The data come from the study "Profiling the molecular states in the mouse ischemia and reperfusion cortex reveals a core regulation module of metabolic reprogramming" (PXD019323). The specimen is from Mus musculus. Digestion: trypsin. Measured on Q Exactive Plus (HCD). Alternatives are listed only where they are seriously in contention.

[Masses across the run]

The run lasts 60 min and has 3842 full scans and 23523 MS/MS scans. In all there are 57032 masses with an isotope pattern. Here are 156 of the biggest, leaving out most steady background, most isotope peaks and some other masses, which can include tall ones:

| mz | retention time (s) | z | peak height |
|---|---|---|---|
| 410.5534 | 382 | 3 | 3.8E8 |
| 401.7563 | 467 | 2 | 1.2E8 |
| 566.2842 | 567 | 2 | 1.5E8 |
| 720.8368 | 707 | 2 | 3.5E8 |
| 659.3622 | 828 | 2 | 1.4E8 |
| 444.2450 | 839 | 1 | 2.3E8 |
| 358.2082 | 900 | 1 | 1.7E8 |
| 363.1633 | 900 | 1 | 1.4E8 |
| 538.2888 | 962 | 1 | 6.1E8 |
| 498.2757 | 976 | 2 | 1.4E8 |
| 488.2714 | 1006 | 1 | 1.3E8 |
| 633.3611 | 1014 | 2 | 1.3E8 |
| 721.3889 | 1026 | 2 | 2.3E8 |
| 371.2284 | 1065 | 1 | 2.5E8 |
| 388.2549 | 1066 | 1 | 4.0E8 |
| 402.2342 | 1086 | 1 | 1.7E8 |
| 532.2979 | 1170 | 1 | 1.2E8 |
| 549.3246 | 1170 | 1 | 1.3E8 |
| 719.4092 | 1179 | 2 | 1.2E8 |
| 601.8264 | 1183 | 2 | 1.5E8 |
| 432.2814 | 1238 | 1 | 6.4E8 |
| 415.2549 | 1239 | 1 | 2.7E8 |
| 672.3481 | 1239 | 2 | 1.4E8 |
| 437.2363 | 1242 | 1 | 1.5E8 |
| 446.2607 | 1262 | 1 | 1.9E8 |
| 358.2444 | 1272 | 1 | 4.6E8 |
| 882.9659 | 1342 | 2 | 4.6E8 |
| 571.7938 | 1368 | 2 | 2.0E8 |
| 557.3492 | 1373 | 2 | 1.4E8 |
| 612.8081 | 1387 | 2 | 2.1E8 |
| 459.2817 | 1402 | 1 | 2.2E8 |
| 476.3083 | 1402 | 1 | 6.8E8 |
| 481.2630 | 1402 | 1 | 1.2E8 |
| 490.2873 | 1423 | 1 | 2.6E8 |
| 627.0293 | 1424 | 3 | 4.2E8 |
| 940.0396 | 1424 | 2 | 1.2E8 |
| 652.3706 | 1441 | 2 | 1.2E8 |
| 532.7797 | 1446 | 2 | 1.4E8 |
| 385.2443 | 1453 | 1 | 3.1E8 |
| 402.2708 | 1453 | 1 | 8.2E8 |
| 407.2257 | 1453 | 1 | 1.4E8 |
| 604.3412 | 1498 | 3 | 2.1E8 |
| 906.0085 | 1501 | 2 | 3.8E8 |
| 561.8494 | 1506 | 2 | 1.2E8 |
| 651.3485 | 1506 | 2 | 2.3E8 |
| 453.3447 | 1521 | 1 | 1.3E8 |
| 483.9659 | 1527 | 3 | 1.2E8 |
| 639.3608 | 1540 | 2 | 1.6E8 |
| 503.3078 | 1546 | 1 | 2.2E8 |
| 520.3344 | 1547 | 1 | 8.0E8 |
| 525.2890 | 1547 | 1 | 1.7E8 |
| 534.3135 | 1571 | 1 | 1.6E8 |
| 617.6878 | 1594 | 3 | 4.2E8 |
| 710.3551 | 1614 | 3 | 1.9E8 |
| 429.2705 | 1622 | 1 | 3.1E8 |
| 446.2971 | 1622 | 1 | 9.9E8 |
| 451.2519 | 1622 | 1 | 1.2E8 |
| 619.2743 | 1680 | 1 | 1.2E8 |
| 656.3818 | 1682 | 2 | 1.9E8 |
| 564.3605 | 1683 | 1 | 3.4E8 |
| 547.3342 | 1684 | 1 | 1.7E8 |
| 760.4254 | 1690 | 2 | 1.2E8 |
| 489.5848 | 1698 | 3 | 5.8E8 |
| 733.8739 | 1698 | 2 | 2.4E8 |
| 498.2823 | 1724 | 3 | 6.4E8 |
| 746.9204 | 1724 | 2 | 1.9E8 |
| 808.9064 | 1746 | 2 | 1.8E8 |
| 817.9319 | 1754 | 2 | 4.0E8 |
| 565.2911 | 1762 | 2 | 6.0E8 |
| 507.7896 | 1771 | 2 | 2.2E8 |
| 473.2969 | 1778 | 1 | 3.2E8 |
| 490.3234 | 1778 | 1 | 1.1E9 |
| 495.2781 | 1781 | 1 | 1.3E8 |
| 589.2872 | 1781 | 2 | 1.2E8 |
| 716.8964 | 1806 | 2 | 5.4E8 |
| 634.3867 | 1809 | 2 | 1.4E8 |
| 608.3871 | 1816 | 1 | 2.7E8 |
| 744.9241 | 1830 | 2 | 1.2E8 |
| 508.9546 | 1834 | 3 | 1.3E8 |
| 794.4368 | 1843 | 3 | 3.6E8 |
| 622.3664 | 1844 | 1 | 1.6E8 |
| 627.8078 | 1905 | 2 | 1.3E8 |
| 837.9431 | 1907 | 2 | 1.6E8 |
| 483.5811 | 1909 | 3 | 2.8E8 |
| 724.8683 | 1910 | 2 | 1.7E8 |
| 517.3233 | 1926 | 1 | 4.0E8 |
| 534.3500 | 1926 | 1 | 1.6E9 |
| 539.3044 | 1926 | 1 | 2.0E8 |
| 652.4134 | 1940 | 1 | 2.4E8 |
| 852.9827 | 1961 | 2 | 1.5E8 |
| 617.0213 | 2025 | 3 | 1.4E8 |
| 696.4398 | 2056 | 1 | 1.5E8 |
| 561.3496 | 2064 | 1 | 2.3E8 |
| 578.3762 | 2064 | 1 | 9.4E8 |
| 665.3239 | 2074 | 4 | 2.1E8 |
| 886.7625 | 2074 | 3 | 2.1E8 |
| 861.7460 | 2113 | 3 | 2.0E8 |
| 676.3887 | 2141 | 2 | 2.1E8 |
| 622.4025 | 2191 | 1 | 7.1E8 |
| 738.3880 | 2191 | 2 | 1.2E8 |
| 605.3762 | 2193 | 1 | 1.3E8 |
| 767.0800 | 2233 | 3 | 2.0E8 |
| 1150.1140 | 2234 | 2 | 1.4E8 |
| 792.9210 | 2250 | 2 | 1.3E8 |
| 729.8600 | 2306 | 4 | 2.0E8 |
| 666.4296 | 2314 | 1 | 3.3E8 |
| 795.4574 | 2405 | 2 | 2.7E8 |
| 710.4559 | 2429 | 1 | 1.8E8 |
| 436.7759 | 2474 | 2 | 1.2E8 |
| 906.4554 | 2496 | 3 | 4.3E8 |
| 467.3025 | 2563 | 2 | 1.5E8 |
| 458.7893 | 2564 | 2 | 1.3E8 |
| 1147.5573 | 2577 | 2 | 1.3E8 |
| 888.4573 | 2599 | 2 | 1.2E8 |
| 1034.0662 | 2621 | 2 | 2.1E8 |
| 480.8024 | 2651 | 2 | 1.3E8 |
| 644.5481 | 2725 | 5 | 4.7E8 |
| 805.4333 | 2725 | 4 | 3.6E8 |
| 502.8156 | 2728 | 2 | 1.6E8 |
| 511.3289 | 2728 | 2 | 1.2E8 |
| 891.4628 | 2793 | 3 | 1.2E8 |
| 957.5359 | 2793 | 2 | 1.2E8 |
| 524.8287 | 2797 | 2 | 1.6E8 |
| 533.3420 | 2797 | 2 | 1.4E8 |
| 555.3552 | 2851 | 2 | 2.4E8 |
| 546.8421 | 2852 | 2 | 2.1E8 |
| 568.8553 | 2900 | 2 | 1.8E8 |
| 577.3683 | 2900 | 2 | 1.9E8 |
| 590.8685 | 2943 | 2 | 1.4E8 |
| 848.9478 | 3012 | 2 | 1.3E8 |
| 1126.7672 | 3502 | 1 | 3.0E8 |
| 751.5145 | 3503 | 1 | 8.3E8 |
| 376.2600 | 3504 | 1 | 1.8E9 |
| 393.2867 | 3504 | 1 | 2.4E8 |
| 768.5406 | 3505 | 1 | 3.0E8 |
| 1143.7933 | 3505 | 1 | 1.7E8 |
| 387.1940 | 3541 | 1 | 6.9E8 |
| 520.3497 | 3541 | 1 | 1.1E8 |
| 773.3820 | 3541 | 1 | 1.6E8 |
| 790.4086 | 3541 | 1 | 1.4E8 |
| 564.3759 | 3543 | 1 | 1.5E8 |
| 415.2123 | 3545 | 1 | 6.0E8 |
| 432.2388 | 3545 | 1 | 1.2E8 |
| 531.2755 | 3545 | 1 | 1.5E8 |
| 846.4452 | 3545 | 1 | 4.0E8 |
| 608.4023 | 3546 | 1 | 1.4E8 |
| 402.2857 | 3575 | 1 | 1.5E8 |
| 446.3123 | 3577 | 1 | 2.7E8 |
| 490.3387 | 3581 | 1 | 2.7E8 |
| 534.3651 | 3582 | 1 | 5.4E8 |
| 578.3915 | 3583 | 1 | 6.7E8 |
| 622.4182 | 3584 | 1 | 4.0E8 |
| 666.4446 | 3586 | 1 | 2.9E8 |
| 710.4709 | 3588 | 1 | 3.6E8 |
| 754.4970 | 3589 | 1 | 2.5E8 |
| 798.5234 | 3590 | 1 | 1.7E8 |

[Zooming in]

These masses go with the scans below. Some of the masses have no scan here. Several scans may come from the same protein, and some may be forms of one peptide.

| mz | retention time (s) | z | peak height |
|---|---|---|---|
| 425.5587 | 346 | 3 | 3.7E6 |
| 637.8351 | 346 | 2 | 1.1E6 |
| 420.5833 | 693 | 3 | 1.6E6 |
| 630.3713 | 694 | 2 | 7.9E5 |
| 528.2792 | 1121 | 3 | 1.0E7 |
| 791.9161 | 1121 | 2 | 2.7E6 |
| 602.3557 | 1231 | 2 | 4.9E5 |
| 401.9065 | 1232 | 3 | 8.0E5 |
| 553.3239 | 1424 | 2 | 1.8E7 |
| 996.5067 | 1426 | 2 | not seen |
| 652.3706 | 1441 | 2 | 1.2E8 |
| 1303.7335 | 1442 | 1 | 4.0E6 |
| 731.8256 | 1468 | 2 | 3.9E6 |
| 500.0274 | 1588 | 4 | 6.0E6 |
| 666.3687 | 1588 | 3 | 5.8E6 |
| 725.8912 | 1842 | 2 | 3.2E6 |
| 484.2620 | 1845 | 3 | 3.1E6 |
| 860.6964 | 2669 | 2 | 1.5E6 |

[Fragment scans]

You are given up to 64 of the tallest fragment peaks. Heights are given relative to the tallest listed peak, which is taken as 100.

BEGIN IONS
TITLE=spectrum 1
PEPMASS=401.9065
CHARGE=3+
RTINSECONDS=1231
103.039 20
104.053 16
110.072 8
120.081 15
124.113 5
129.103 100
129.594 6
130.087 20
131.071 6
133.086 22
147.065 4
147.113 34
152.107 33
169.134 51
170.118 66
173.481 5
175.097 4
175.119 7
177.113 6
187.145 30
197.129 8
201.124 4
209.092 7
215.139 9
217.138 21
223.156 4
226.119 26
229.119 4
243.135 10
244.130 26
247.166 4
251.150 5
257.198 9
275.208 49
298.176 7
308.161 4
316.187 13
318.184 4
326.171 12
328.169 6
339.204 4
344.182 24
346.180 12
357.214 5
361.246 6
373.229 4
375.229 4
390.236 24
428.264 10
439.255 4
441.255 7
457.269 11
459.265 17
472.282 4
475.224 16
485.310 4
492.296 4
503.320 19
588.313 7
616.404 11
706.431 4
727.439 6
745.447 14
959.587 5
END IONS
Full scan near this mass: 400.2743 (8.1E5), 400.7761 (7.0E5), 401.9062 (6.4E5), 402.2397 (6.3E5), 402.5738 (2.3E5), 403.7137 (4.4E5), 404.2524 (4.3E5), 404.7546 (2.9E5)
Annotated peaks:
147.113	y1
275.208	y2
390.236	y3
503.320	y4
616.404	y5
745.447	y6
373.229	y6 2+
959.587	y7
459.265	b3
588.313	b4
129.103	y1-H2O
130.087	y1-NH3
257.198	y2-H2O
129.594	y2-NH3 2+
485.310	y4-H2O
727.439	y6-H2O
441.255	b3-H2O
217.138	a2
357.214	internal LDK
439.255	internal K[hydroxyisobutyryl]EI-H2O
457.269	internal K[hydroxyisobutyryl]EI
475.224	internal MK[hydroxyisobutyryl]E
104.053	imm M
Peptide: LMK[hydroxyisobutyryl]EILDKK (0.90)

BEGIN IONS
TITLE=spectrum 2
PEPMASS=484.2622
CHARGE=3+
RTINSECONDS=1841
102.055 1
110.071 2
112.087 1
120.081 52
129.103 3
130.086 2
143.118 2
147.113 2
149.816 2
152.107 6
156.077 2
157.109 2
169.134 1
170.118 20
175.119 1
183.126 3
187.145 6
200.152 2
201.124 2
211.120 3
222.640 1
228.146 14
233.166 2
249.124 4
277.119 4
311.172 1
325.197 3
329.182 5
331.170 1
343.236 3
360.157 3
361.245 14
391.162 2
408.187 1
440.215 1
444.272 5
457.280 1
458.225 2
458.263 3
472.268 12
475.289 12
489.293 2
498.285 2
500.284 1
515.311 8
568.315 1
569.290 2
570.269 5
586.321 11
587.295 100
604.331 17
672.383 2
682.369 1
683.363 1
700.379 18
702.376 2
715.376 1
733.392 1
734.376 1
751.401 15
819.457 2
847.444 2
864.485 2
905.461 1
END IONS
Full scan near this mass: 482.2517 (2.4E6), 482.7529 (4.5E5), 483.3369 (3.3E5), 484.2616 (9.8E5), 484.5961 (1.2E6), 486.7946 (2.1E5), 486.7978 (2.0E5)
Annotated peaks:
147.113	y1
361.245	y2
475.289	y3
604.331	y4
751.401	y5
864.485	y6
228.146	b2
325.197	b3
472.268	b4
587.295	b5
700.379	b6
847.444	b7
129.103	y1-H2O
130.086	y1-NH3
343.236	y2-H2O
457.280	y3-H2O
458.263	y3-NH3
586.321	y4-H2O
733.392	y5-H2O
734.376	y5-NH3
211.120	b2-NH3
569.290	b5-H2O
570.269	b5-NH3
682.369	b6-H2O
200.152	a2
444.272	a4
672.383	a6
819.457	a7
249.124	internal FE-CO
277.119	internal FE
329.182	internal NK[hydroxyisobutyryl]
360.157	internal PFD
391.162	internal FEN
440.215	internal ENK[hydroxyisobutyryl]-H2O
458.225	internal ENK[hydroxyisobutyryl]
102.055	imm E
112.087	imm R-NH3
120.081	imm F
Peptide: RAPFDLFENK[hydroxyisobutyryl]K (0.90)

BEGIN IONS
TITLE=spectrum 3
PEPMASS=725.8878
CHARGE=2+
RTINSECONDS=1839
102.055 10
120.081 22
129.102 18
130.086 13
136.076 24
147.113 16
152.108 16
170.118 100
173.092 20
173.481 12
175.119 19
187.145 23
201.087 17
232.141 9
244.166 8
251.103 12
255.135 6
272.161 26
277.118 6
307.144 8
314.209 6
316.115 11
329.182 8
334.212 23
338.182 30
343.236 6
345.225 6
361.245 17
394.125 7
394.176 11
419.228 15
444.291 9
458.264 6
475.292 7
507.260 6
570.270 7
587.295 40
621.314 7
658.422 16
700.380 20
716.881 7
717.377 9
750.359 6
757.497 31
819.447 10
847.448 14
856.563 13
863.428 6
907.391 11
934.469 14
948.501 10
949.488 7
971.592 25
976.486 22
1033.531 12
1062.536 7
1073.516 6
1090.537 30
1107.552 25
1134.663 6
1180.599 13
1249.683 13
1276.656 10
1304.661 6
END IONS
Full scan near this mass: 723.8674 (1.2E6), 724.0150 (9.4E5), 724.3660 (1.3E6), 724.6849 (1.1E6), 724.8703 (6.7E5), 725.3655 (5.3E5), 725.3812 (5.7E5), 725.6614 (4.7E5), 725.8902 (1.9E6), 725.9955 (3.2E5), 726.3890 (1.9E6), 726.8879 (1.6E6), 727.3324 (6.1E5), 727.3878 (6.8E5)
The same neutral mass as scan 2, at another charge and at about the same time. Recurring here: that scan's b5, b6, b7, y1, y2 and y3.
Annotated peaks:
147.113	y1
361.245	y2
475.292	y3
587.295	b5
700.380	b6
847.448	b7
976.486	b8
1090.537	b9
1304.661	b10
129.102	y1-H2O
130.086	y1-NH3
343.236	y2-H2O
458.264	y3-NH3
1276.656	y10-H2O
570.270	b5-NH3
1073.516	b9-NH3
948.501	a8
1062.536	a9
716.881	prec-H2O 2+
717.377	prec-NH3 2+
102.055	imm E
120.081	imm F
Peptide: RAPFDLFENK[hydroxyisobutyryl]K (0.90)

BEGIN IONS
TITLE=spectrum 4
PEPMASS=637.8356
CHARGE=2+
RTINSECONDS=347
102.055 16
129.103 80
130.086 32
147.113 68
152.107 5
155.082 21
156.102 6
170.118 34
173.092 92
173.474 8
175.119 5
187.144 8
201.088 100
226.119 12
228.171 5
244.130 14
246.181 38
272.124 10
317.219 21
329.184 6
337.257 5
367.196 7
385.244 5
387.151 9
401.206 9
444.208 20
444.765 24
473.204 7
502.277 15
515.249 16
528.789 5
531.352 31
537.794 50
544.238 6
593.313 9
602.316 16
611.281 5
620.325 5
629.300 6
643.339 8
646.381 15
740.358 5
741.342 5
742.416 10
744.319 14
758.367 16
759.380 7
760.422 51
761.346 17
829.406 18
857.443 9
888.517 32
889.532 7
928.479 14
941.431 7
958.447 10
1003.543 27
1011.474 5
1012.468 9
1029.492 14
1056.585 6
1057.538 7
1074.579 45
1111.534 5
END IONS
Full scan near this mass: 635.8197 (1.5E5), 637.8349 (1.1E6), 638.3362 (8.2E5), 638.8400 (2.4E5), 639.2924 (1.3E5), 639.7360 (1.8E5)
Annotated peaks:
147.113	y1
246.181	y2
317.219	y3
531.352	y4
646.381	y5
760.422	y6
888.517	y7
444.765	y7 2+
1003.543	y8
502.277	y8 2+
1074.579	y9
537.794	y9 2+
602.316	y10 2+
201.088	b2
272.124	b3
387.151	b4
515.249	b5
744.319	b7
958.447	b8
1029.492	b9
129.103	y1-H2O
130.086	y1-NH3
228.171	y2-H2O
742.416	y6-H2O
528.789	y9-H2O 2+
593.313	y10-H2O 2+
611.281	b6-H2O
941.431	b8-NH3
1011.474	b9-H2O
1012.468	b9-NH3
1111.534	b10-NH3
173.092	a2
244.130	a3
385.244	internal K[hydroxyisobutyryl]AV
401.206	internal DK[hydroxyisobutyryl]A
444.208	internal NDK[hydroxyisobutyryl]
102.055	imm E
Peptide: AEADKNDK[hydroxyisobutyryl]AVK (0.90)

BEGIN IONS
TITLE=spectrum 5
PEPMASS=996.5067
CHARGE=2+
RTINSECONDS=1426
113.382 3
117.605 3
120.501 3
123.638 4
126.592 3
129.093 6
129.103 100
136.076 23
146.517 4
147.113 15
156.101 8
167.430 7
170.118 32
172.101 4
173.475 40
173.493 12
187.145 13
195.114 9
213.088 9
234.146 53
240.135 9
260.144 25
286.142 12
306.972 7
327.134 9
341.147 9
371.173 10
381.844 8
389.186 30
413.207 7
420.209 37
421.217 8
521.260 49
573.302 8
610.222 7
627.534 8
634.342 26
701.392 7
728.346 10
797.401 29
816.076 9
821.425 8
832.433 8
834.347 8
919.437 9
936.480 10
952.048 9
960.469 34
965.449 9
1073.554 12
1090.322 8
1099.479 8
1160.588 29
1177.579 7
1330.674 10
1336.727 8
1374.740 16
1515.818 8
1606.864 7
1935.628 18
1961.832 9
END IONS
Annotated peaks:
147.113	y1
234.146	y2
420.209	y4
521.260	y5
634.342	y6
797.401	y7
960.469	y8
1073.554	y9
1160.588	y10
260.144	b2
389.186	b3
832.433	b6
129.103	y1-H2O
371.173	b3-H2O
327.134	internal YY
136.076	imm Y
Peptide: MKETQK[hydroxyisobutyryl]SIYYITGESK (0.90)

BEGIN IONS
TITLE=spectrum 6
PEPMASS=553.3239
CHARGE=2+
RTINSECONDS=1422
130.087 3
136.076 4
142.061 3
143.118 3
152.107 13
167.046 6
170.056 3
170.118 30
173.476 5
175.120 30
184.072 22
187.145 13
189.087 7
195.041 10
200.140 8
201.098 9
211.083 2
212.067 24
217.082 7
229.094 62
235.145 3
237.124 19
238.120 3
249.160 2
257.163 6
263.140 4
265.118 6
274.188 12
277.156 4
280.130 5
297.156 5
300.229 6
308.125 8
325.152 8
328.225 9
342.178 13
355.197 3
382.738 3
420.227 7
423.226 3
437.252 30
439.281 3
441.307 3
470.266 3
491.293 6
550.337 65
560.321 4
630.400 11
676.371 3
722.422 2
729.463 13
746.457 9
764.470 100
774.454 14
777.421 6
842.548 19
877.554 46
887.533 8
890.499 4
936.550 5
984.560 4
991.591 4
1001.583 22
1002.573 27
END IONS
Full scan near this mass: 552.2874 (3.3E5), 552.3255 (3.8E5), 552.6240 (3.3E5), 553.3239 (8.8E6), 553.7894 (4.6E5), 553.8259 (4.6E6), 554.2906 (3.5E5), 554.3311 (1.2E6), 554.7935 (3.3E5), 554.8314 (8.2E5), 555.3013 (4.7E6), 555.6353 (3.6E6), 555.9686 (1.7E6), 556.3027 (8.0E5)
Annotated peaks:
175.120	y1
274.188	y2
437.252	y3
550.337	y4
764.470	y5
382.738	y5 2+
877.554	y6
439.281	y6 2+
991.591	y7
229.094	b2
342.178	b3
257.163	y2-NH3
420.227	y3-NH3
211.083	b2-H2O
212.067	b2-NH3
325.152	b3-NH3
201.098	a2
235.145	internal YV-CO
249.160	internal LY-CO
263.140	internal YV
277.156	internal LY
300.229	internal IK[hydroxyisobutyryl]-CO
328.225	internal IK[hydroxyisobutyryl]
441.307	internal IK[hydroxyisobutyryl]L
136.076	imm Y
Peptide: NNIK[hydroxyisobutyryl]LYVR (0.90)

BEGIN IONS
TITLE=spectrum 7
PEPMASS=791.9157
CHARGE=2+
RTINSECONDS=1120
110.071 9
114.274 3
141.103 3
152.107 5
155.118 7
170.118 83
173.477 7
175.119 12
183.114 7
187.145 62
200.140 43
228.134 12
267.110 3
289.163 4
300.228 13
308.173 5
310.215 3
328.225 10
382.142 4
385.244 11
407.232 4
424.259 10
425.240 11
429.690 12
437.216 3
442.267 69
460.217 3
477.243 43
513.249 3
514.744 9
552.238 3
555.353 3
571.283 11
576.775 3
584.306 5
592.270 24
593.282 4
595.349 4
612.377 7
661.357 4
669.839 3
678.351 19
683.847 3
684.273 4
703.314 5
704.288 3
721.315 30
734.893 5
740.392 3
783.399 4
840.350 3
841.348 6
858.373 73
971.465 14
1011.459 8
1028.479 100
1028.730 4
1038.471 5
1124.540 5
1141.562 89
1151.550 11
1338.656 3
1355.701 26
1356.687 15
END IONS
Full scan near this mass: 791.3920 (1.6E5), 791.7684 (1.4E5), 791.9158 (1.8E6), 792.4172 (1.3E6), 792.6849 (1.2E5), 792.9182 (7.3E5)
Annotated peaks:
175.119	y1
289.163	y2
477.243	y4
592.270	y5
721.315	y6
858.373	y7
429.690	y7 2+
971.465	y8
1028.479	y9
514.744	y9 2+
1141.562	y10
571.283	y10 2+
1355.701	y11
678.351	y11 2+
734.893	y12 2+
228.134	b2
442.267	b3
555.353	b4
612.377	b5
460.217	y4-NH3
704.288	y6-NH3
841.348	y7-NH3
1011.459	y9-NH3
1124.540	y10-NH3
669.839	y11-NH3 2+
424.259	b3-H2O
425.240	b3-NH3
595.349	b5-NH3
200.140	a2
783.399	prec-NH3 2+
267.110	internal HE
300.228	internal LK[hydroxyisobutyryl]-CO
308.173	internal GIH
328.225	internal LK[hydroxyisobutyryl]
385.244	internal K[hydroxyisobutyryl]LG
437.216	internal GIHE
110.071	imm H
Peptide: NLK[hydroxyisobutyryl]LGIHEDSTNR (0.90)

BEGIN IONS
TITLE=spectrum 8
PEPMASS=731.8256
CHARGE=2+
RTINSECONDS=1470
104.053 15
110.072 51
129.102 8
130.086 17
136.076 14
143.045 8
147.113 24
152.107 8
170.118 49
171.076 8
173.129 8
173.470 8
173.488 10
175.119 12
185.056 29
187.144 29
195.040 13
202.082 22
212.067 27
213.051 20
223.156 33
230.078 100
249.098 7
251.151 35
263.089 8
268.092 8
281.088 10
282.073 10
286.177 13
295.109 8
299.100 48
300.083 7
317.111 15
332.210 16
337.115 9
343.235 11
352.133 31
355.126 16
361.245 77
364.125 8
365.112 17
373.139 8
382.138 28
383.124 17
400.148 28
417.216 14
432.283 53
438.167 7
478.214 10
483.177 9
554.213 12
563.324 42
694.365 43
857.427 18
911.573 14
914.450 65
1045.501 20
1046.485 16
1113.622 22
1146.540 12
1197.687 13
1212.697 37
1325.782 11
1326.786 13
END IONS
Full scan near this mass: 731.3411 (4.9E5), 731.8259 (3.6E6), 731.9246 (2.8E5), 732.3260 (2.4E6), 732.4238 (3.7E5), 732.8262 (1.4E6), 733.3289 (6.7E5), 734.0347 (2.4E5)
Annotated peaks:
147.113	y1
361.245	y2
432.283	y3
563.324	y4
694.365	y5
857.427	y6
914.450	y7
1045.501	y8
1146.540	y9
230.078	b2
317.111	b3
129.102	y1-H2O
130.086	y1-NH3
343.235	y2-H2O
212.067	b2-H2O
213.051	b2-NH3
299.100	b3-H2O
300.083	b3-NH3
400.148	b4-H2O
202.082	a2
263.089	internal MM
286.177	internal AK[hydroxyisobutyryl]
295.109	internal YM
352.133	internal MGY
417.216	internal MAK[hydroxyisobutyryl]
483.177	internal MGYM
104.053	imm M
136.076	imm Y
Peptide: DNSTMGYMMAK[hydroxyisobutyryl]K (0.90)

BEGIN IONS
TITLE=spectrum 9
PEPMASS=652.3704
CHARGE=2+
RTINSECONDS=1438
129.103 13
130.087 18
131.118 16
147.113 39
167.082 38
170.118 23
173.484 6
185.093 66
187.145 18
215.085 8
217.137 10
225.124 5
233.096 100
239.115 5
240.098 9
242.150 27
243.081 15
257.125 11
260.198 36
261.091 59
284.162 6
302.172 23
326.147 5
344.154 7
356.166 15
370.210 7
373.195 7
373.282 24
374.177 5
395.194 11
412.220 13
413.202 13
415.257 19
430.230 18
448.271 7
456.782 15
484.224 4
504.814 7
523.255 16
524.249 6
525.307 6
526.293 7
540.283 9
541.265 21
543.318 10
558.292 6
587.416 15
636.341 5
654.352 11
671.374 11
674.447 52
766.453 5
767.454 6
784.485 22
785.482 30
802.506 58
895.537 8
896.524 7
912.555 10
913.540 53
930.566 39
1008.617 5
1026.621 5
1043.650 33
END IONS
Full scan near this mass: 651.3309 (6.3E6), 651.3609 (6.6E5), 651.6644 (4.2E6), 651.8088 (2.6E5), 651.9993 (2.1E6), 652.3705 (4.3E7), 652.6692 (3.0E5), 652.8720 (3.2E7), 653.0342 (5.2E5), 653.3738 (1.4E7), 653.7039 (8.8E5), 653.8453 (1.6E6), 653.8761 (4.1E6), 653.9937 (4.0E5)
Annotated peaks:
147.113	y1
260.198	y2
373.282	y3
587.416	y4
674.447	y5
802.506	y6
930.566	y7
1043.650	y8
261.091	b2
374.177	b3
129.103	y1-H2O
130.087	y1-NH3
785.482	y6-NH3
912.555	y7-H2O
913.540	y7-NH3
456.782	y7-H2O 2+
1026.621	y8-NH3
243.081	b2-H2O
356.166	b3-H2O
484.224	b4-H2O
233.096	a2
242.150	internal LQ
257.125	internal QQ
284.162	internal SK[hydroxyisobutyryl]-H2O
302.172	internal SK[hydroxyisobutyryl]
370.210	internal LQQ
412.220	internal QSK[hydroxyisobutyryl]-H2O
415.257	internal SK[hydroxyisobutyryl]I
430.230	internal QSK[hydroxyisobutyryl]
543.318	internal QSK[hydroxyisobutyryl]I
558.292	internal QQSK[hydroxyisobutyryl]
Peptide: EMLQQSK[hydroxyisobutyryl]ILK (0.90)

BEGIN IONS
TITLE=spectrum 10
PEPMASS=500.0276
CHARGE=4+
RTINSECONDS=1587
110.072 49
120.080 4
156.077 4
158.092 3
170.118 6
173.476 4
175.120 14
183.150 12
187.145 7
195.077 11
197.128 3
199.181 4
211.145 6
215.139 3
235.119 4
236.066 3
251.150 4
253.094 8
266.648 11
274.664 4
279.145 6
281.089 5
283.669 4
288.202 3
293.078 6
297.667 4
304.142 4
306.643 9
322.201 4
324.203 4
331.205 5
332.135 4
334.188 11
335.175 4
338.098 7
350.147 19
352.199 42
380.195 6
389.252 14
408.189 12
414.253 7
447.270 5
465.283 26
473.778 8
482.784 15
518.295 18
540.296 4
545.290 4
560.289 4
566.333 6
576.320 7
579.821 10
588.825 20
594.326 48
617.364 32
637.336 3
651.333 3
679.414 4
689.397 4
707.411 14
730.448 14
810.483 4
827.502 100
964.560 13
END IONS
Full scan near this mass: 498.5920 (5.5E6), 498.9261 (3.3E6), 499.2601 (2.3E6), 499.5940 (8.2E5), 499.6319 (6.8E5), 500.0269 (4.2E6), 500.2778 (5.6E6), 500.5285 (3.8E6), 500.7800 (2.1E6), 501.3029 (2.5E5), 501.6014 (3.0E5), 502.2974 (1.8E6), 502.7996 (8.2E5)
Annotated peaks:
175.120	y1
288.202	y2
389.252	y3
518.295	y4
617.364	y5
730.448	y6
827.502	y7
414.253	y7 2+
964.560	y8
482.784	y8 2+
540.296	y9 2+
588.825	y10 2+
352.199	b2
465.283	b3
594.326	b4
297.667	b4 2+
707.411	b5
158.092	y1-NH3
473.778	y8-H2O 2+
579.821	y10-H2O 2+
637.336	y11-NH3 2+
334.188	b2-H2O
335.175	b2-NH3
447.270	b3-H2O
576.320	b4-H2O
689.397	b5-H2O
187.145	a1
324.203	a2
566.333	a4
679.414	a5
183.150	internal PI-CO
197.128	internal TL-H2O
211.145	internal PI
215.139	internal TL
235.119	internal HP
251.150	internal HL
253.094	internal DH
350.147	internal PDH
380.195	internal HLE
110.072	imm H
Peptide: K[hydroxyisobutyryl]HLEINPDHPIVETLR (0.90)

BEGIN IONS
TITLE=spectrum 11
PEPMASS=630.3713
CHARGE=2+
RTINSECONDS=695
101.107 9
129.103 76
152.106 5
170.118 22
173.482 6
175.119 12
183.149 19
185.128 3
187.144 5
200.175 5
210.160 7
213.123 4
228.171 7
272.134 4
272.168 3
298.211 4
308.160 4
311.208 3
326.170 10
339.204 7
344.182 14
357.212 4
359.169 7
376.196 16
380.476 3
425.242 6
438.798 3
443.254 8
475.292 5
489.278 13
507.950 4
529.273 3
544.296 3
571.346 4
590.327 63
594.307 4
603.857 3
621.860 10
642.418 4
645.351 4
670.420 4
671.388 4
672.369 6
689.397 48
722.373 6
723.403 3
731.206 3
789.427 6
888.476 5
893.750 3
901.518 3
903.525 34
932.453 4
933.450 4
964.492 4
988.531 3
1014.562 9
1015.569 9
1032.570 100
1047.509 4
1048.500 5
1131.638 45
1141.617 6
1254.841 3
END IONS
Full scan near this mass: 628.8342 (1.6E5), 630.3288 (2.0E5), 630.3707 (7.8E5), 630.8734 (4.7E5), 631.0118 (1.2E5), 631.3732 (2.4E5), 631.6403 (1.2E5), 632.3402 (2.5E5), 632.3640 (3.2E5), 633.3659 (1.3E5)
Annotated peaks:
175.119	y1
376.196	y3
489.278	y4
590.327	y5
689.397	y6
903.525	y7
1032.570	y8
1131.638	y9
228.171	b2
357.212	b3
571.346	b4
670.420	b5
272.134	y2-NH3
359.169	y3-NH3
671.388	y6-H2O
672.369	y6-NH3
1014.562	y8-H2O
210.160	b2-H2O
339.204	b3-H2O
101.107	a1
200.175	a2
642.418	a5
621.860	prec-NH3 2+
326.170	internal EK[hydroxyisobutyryl]-H2O
344.182	internal EK[hydroxyisobutyryl]
544.296	internal EK[hydroxyisobutyryl]VT
1015.569	y8-H2O M+1
Peptide: KVEK[hydroxyisobutyryl]VTISNR (0.90)

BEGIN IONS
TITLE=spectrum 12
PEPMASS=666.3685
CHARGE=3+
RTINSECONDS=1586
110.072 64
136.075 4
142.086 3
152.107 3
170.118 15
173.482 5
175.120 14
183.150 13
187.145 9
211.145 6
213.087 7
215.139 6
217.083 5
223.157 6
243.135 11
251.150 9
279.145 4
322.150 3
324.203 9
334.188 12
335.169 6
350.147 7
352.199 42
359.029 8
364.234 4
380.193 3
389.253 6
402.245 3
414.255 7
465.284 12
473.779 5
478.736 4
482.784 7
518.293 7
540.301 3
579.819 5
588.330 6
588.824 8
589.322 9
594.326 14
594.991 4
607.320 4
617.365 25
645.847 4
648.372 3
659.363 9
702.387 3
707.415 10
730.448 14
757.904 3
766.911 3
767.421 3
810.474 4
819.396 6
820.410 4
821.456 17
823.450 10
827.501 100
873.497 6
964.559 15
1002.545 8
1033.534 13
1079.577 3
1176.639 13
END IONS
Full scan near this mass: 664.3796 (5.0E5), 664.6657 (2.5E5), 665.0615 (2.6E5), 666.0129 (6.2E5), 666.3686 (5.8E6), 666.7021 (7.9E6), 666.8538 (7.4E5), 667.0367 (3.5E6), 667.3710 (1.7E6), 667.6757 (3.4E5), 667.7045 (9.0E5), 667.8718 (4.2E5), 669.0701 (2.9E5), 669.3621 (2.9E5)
The same neutral mass as scan 10, at another charge and at about the same time. Recurring here: that scan's y5, y6, y7, y7 2+, y8, y8 2+, y9 2+ and y10 2+.
Annotated peaks:
175.120	y1
389.253	y3
518.293	y4
617.365	y5
730.448	y6
827.501	y7
414.255	y7 2+
964.559	y8
482.784	y8 2+
540.301	y9 2+
1176.639	y10
588.824	y10 2+
645.847	y11 2+
702.387	y12 2+
766.911	y13 2+
823.450	y14 2+
594.991	y15 3+
352.199	b2
465.284	b3
594.326	b4
707.415	b5
821.456	b6
1033.534	b8
810.474	y7-NH3
473.779	y8-H2O 2+
579.819	y10-H2O 2+
757.904	y13-H2O 2+
334.188	b2-H2O
335.169	b2-NH3
187.145	a1
324.203	a2
183.150	internal PI-CO
211.145	internal PI
213.087	internal PD
215.139	internal TL
223.157	internal HL-CO
243.135	internal LE
251.150	internal HL
350.147	internal PDH
380.193	internal HLE
110.072	imm H
589.322	y10 2+ M+1
Peptide: K[hydroxyisobutyryl]HLEINPDHPIVETLR (0.90)

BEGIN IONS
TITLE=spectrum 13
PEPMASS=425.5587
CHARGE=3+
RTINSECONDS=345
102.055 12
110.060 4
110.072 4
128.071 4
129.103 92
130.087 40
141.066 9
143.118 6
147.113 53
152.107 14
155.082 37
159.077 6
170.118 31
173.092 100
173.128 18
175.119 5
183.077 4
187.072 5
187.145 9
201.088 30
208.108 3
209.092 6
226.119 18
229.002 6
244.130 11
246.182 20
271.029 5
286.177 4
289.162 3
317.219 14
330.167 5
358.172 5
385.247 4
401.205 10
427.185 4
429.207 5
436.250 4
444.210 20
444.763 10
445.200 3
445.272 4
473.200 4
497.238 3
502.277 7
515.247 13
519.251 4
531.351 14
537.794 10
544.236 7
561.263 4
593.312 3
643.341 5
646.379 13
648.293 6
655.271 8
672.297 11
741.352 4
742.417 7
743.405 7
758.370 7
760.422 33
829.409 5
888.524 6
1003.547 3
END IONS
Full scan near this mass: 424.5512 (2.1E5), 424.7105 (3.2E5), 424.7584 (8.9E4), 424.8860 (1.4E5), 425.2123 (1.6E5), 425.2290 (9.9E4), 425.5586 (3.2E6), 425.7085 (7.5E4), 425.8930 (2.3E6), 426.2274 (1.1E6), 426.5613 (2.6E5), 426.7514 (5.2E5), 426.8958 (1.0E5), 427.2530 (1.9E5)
The same neutral mass as scan 4, at another charge and at about the same time. Shared peaks include scan 4's y4, y5, y6, y7, y7 2+, y8, y8 2+ and y9 2+.
Annotated peaks:
147.113	y1
246.182	y2
317.219	y3
531.351	y4
646.379	y5
760.422	y6
888.524	y7
444.763	y7 2+
1003.547	y8
502.277	y8 2+
537.794	y9 2+
201.088	b2
515.247	b5
129.103	y1-H2O
130.087	y1-NH3
742.417	y6-H2O
436.250	y7-NH3 2+
593.312	y10-H2O 2+
183.077	b2-H2O
497.238	b5-H2O
173.092	a2
244.130	a3
159.077	internal AD-CO
187.072	internal AD
286.177	internal K[hydroxyisobutyryl]A
330.167	internal DK[hydroxyisobutyryl]
358.172	internal DKN
385.247	internal K[hydroxyisobutyryl]AV
401.205	internal DK[hydroxyisobutyryl]A
444.210	internal NDK[hydroxyisobutyryl]
473.200	internal DKND
102.055	imm E
Peptide: AEADKNDK[hydroxyisobutyryl]AVK (0.90)

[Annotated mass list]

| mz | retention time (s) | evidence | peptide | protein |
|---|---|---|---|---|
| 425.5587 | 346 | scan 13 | AEADKNDK[hydroxyisobutyryl]AVK | Hsp90ab1 |
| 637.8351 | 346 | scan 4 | AEADKNDK[hydroxyisobutyryl]AVK | Hsp90ab1 |
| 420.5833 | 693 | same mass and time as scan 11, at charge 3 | KVEK[hydroxyisobutyryl]VTISNR | Hsp90ab1 |
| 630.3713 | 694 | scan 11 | KVEK[hydroxyisobutyryl]VTISNR | Hsp90ab1 |
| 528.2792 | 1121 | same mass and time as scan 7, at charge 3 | NLK[hydroxyisobutyryl]LGIHEDSTNR | Hsp90ab1 |
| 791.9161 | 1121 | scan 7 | NLK[hydroxyisobutyryl]LGIHEDSTNR | Hsp90ab1 |
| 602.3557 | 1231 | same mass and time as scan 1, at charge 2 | LMK[hydroxyisobutyryl]EILDKK | Hsp90ab1 |
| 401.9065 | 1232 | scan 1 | LMK[hydroxyisobutyryl]EILDKK | Hsp90ab1 |
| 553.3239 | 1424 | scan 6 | NNIK[hydroxyisobutyryl]LYVR | Hsp90ab1 (or a close relative) |
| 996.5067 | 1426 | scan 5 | MKETQK[hydroxyisobutyryl]SIYYITGESK | Hsp90ab1 |
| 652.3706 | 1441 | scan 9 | EMLQQSK[hydroxyisobutyryl]ILK | Hsp90ab1 (or a close relative) |
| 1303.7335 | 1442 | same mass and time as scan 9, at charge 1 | EMLQQSK[hydroxyisobutyryl]ILK | Hsp90ab1 (or a close relative) |
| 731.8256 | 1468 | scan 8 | DNSTMGYMMAK[hydroxyisobutyryl]K | Hsp90ab1 |
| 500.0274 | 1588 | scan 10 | K[hydroxyisobutyryl]HLEINPDHPIVETLR | Hsp90ab1 |
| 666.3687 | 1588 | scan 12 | K[hydroxyisobutyryl]HLEINPDHPIVETLR | Hsp90ab1 |
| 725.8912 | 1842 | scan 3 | RAPFDLFENK[hydroxyisobutyryl]K | Hsp90ab1 |
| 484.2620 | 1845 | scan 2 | RAPFDLFENK[hydroxyisobutyryl]K | Hsp90ab1 |
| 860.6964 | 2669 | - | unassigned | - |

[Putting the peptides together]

- Scans 1, 2, 3, 4, 5, 6, 7, 8, 9, 10, 11, 12 and 13: 10 peptides of Heat shock protein HSP 90-beta (Hsp90ab1, P11499). These scans cover residues 338-348, 351-358, 393-402, 436-448, 476-491, 566-583, 613-639 and 642-652 of its 724 residues. 2 of the peptides could also come from a close relative.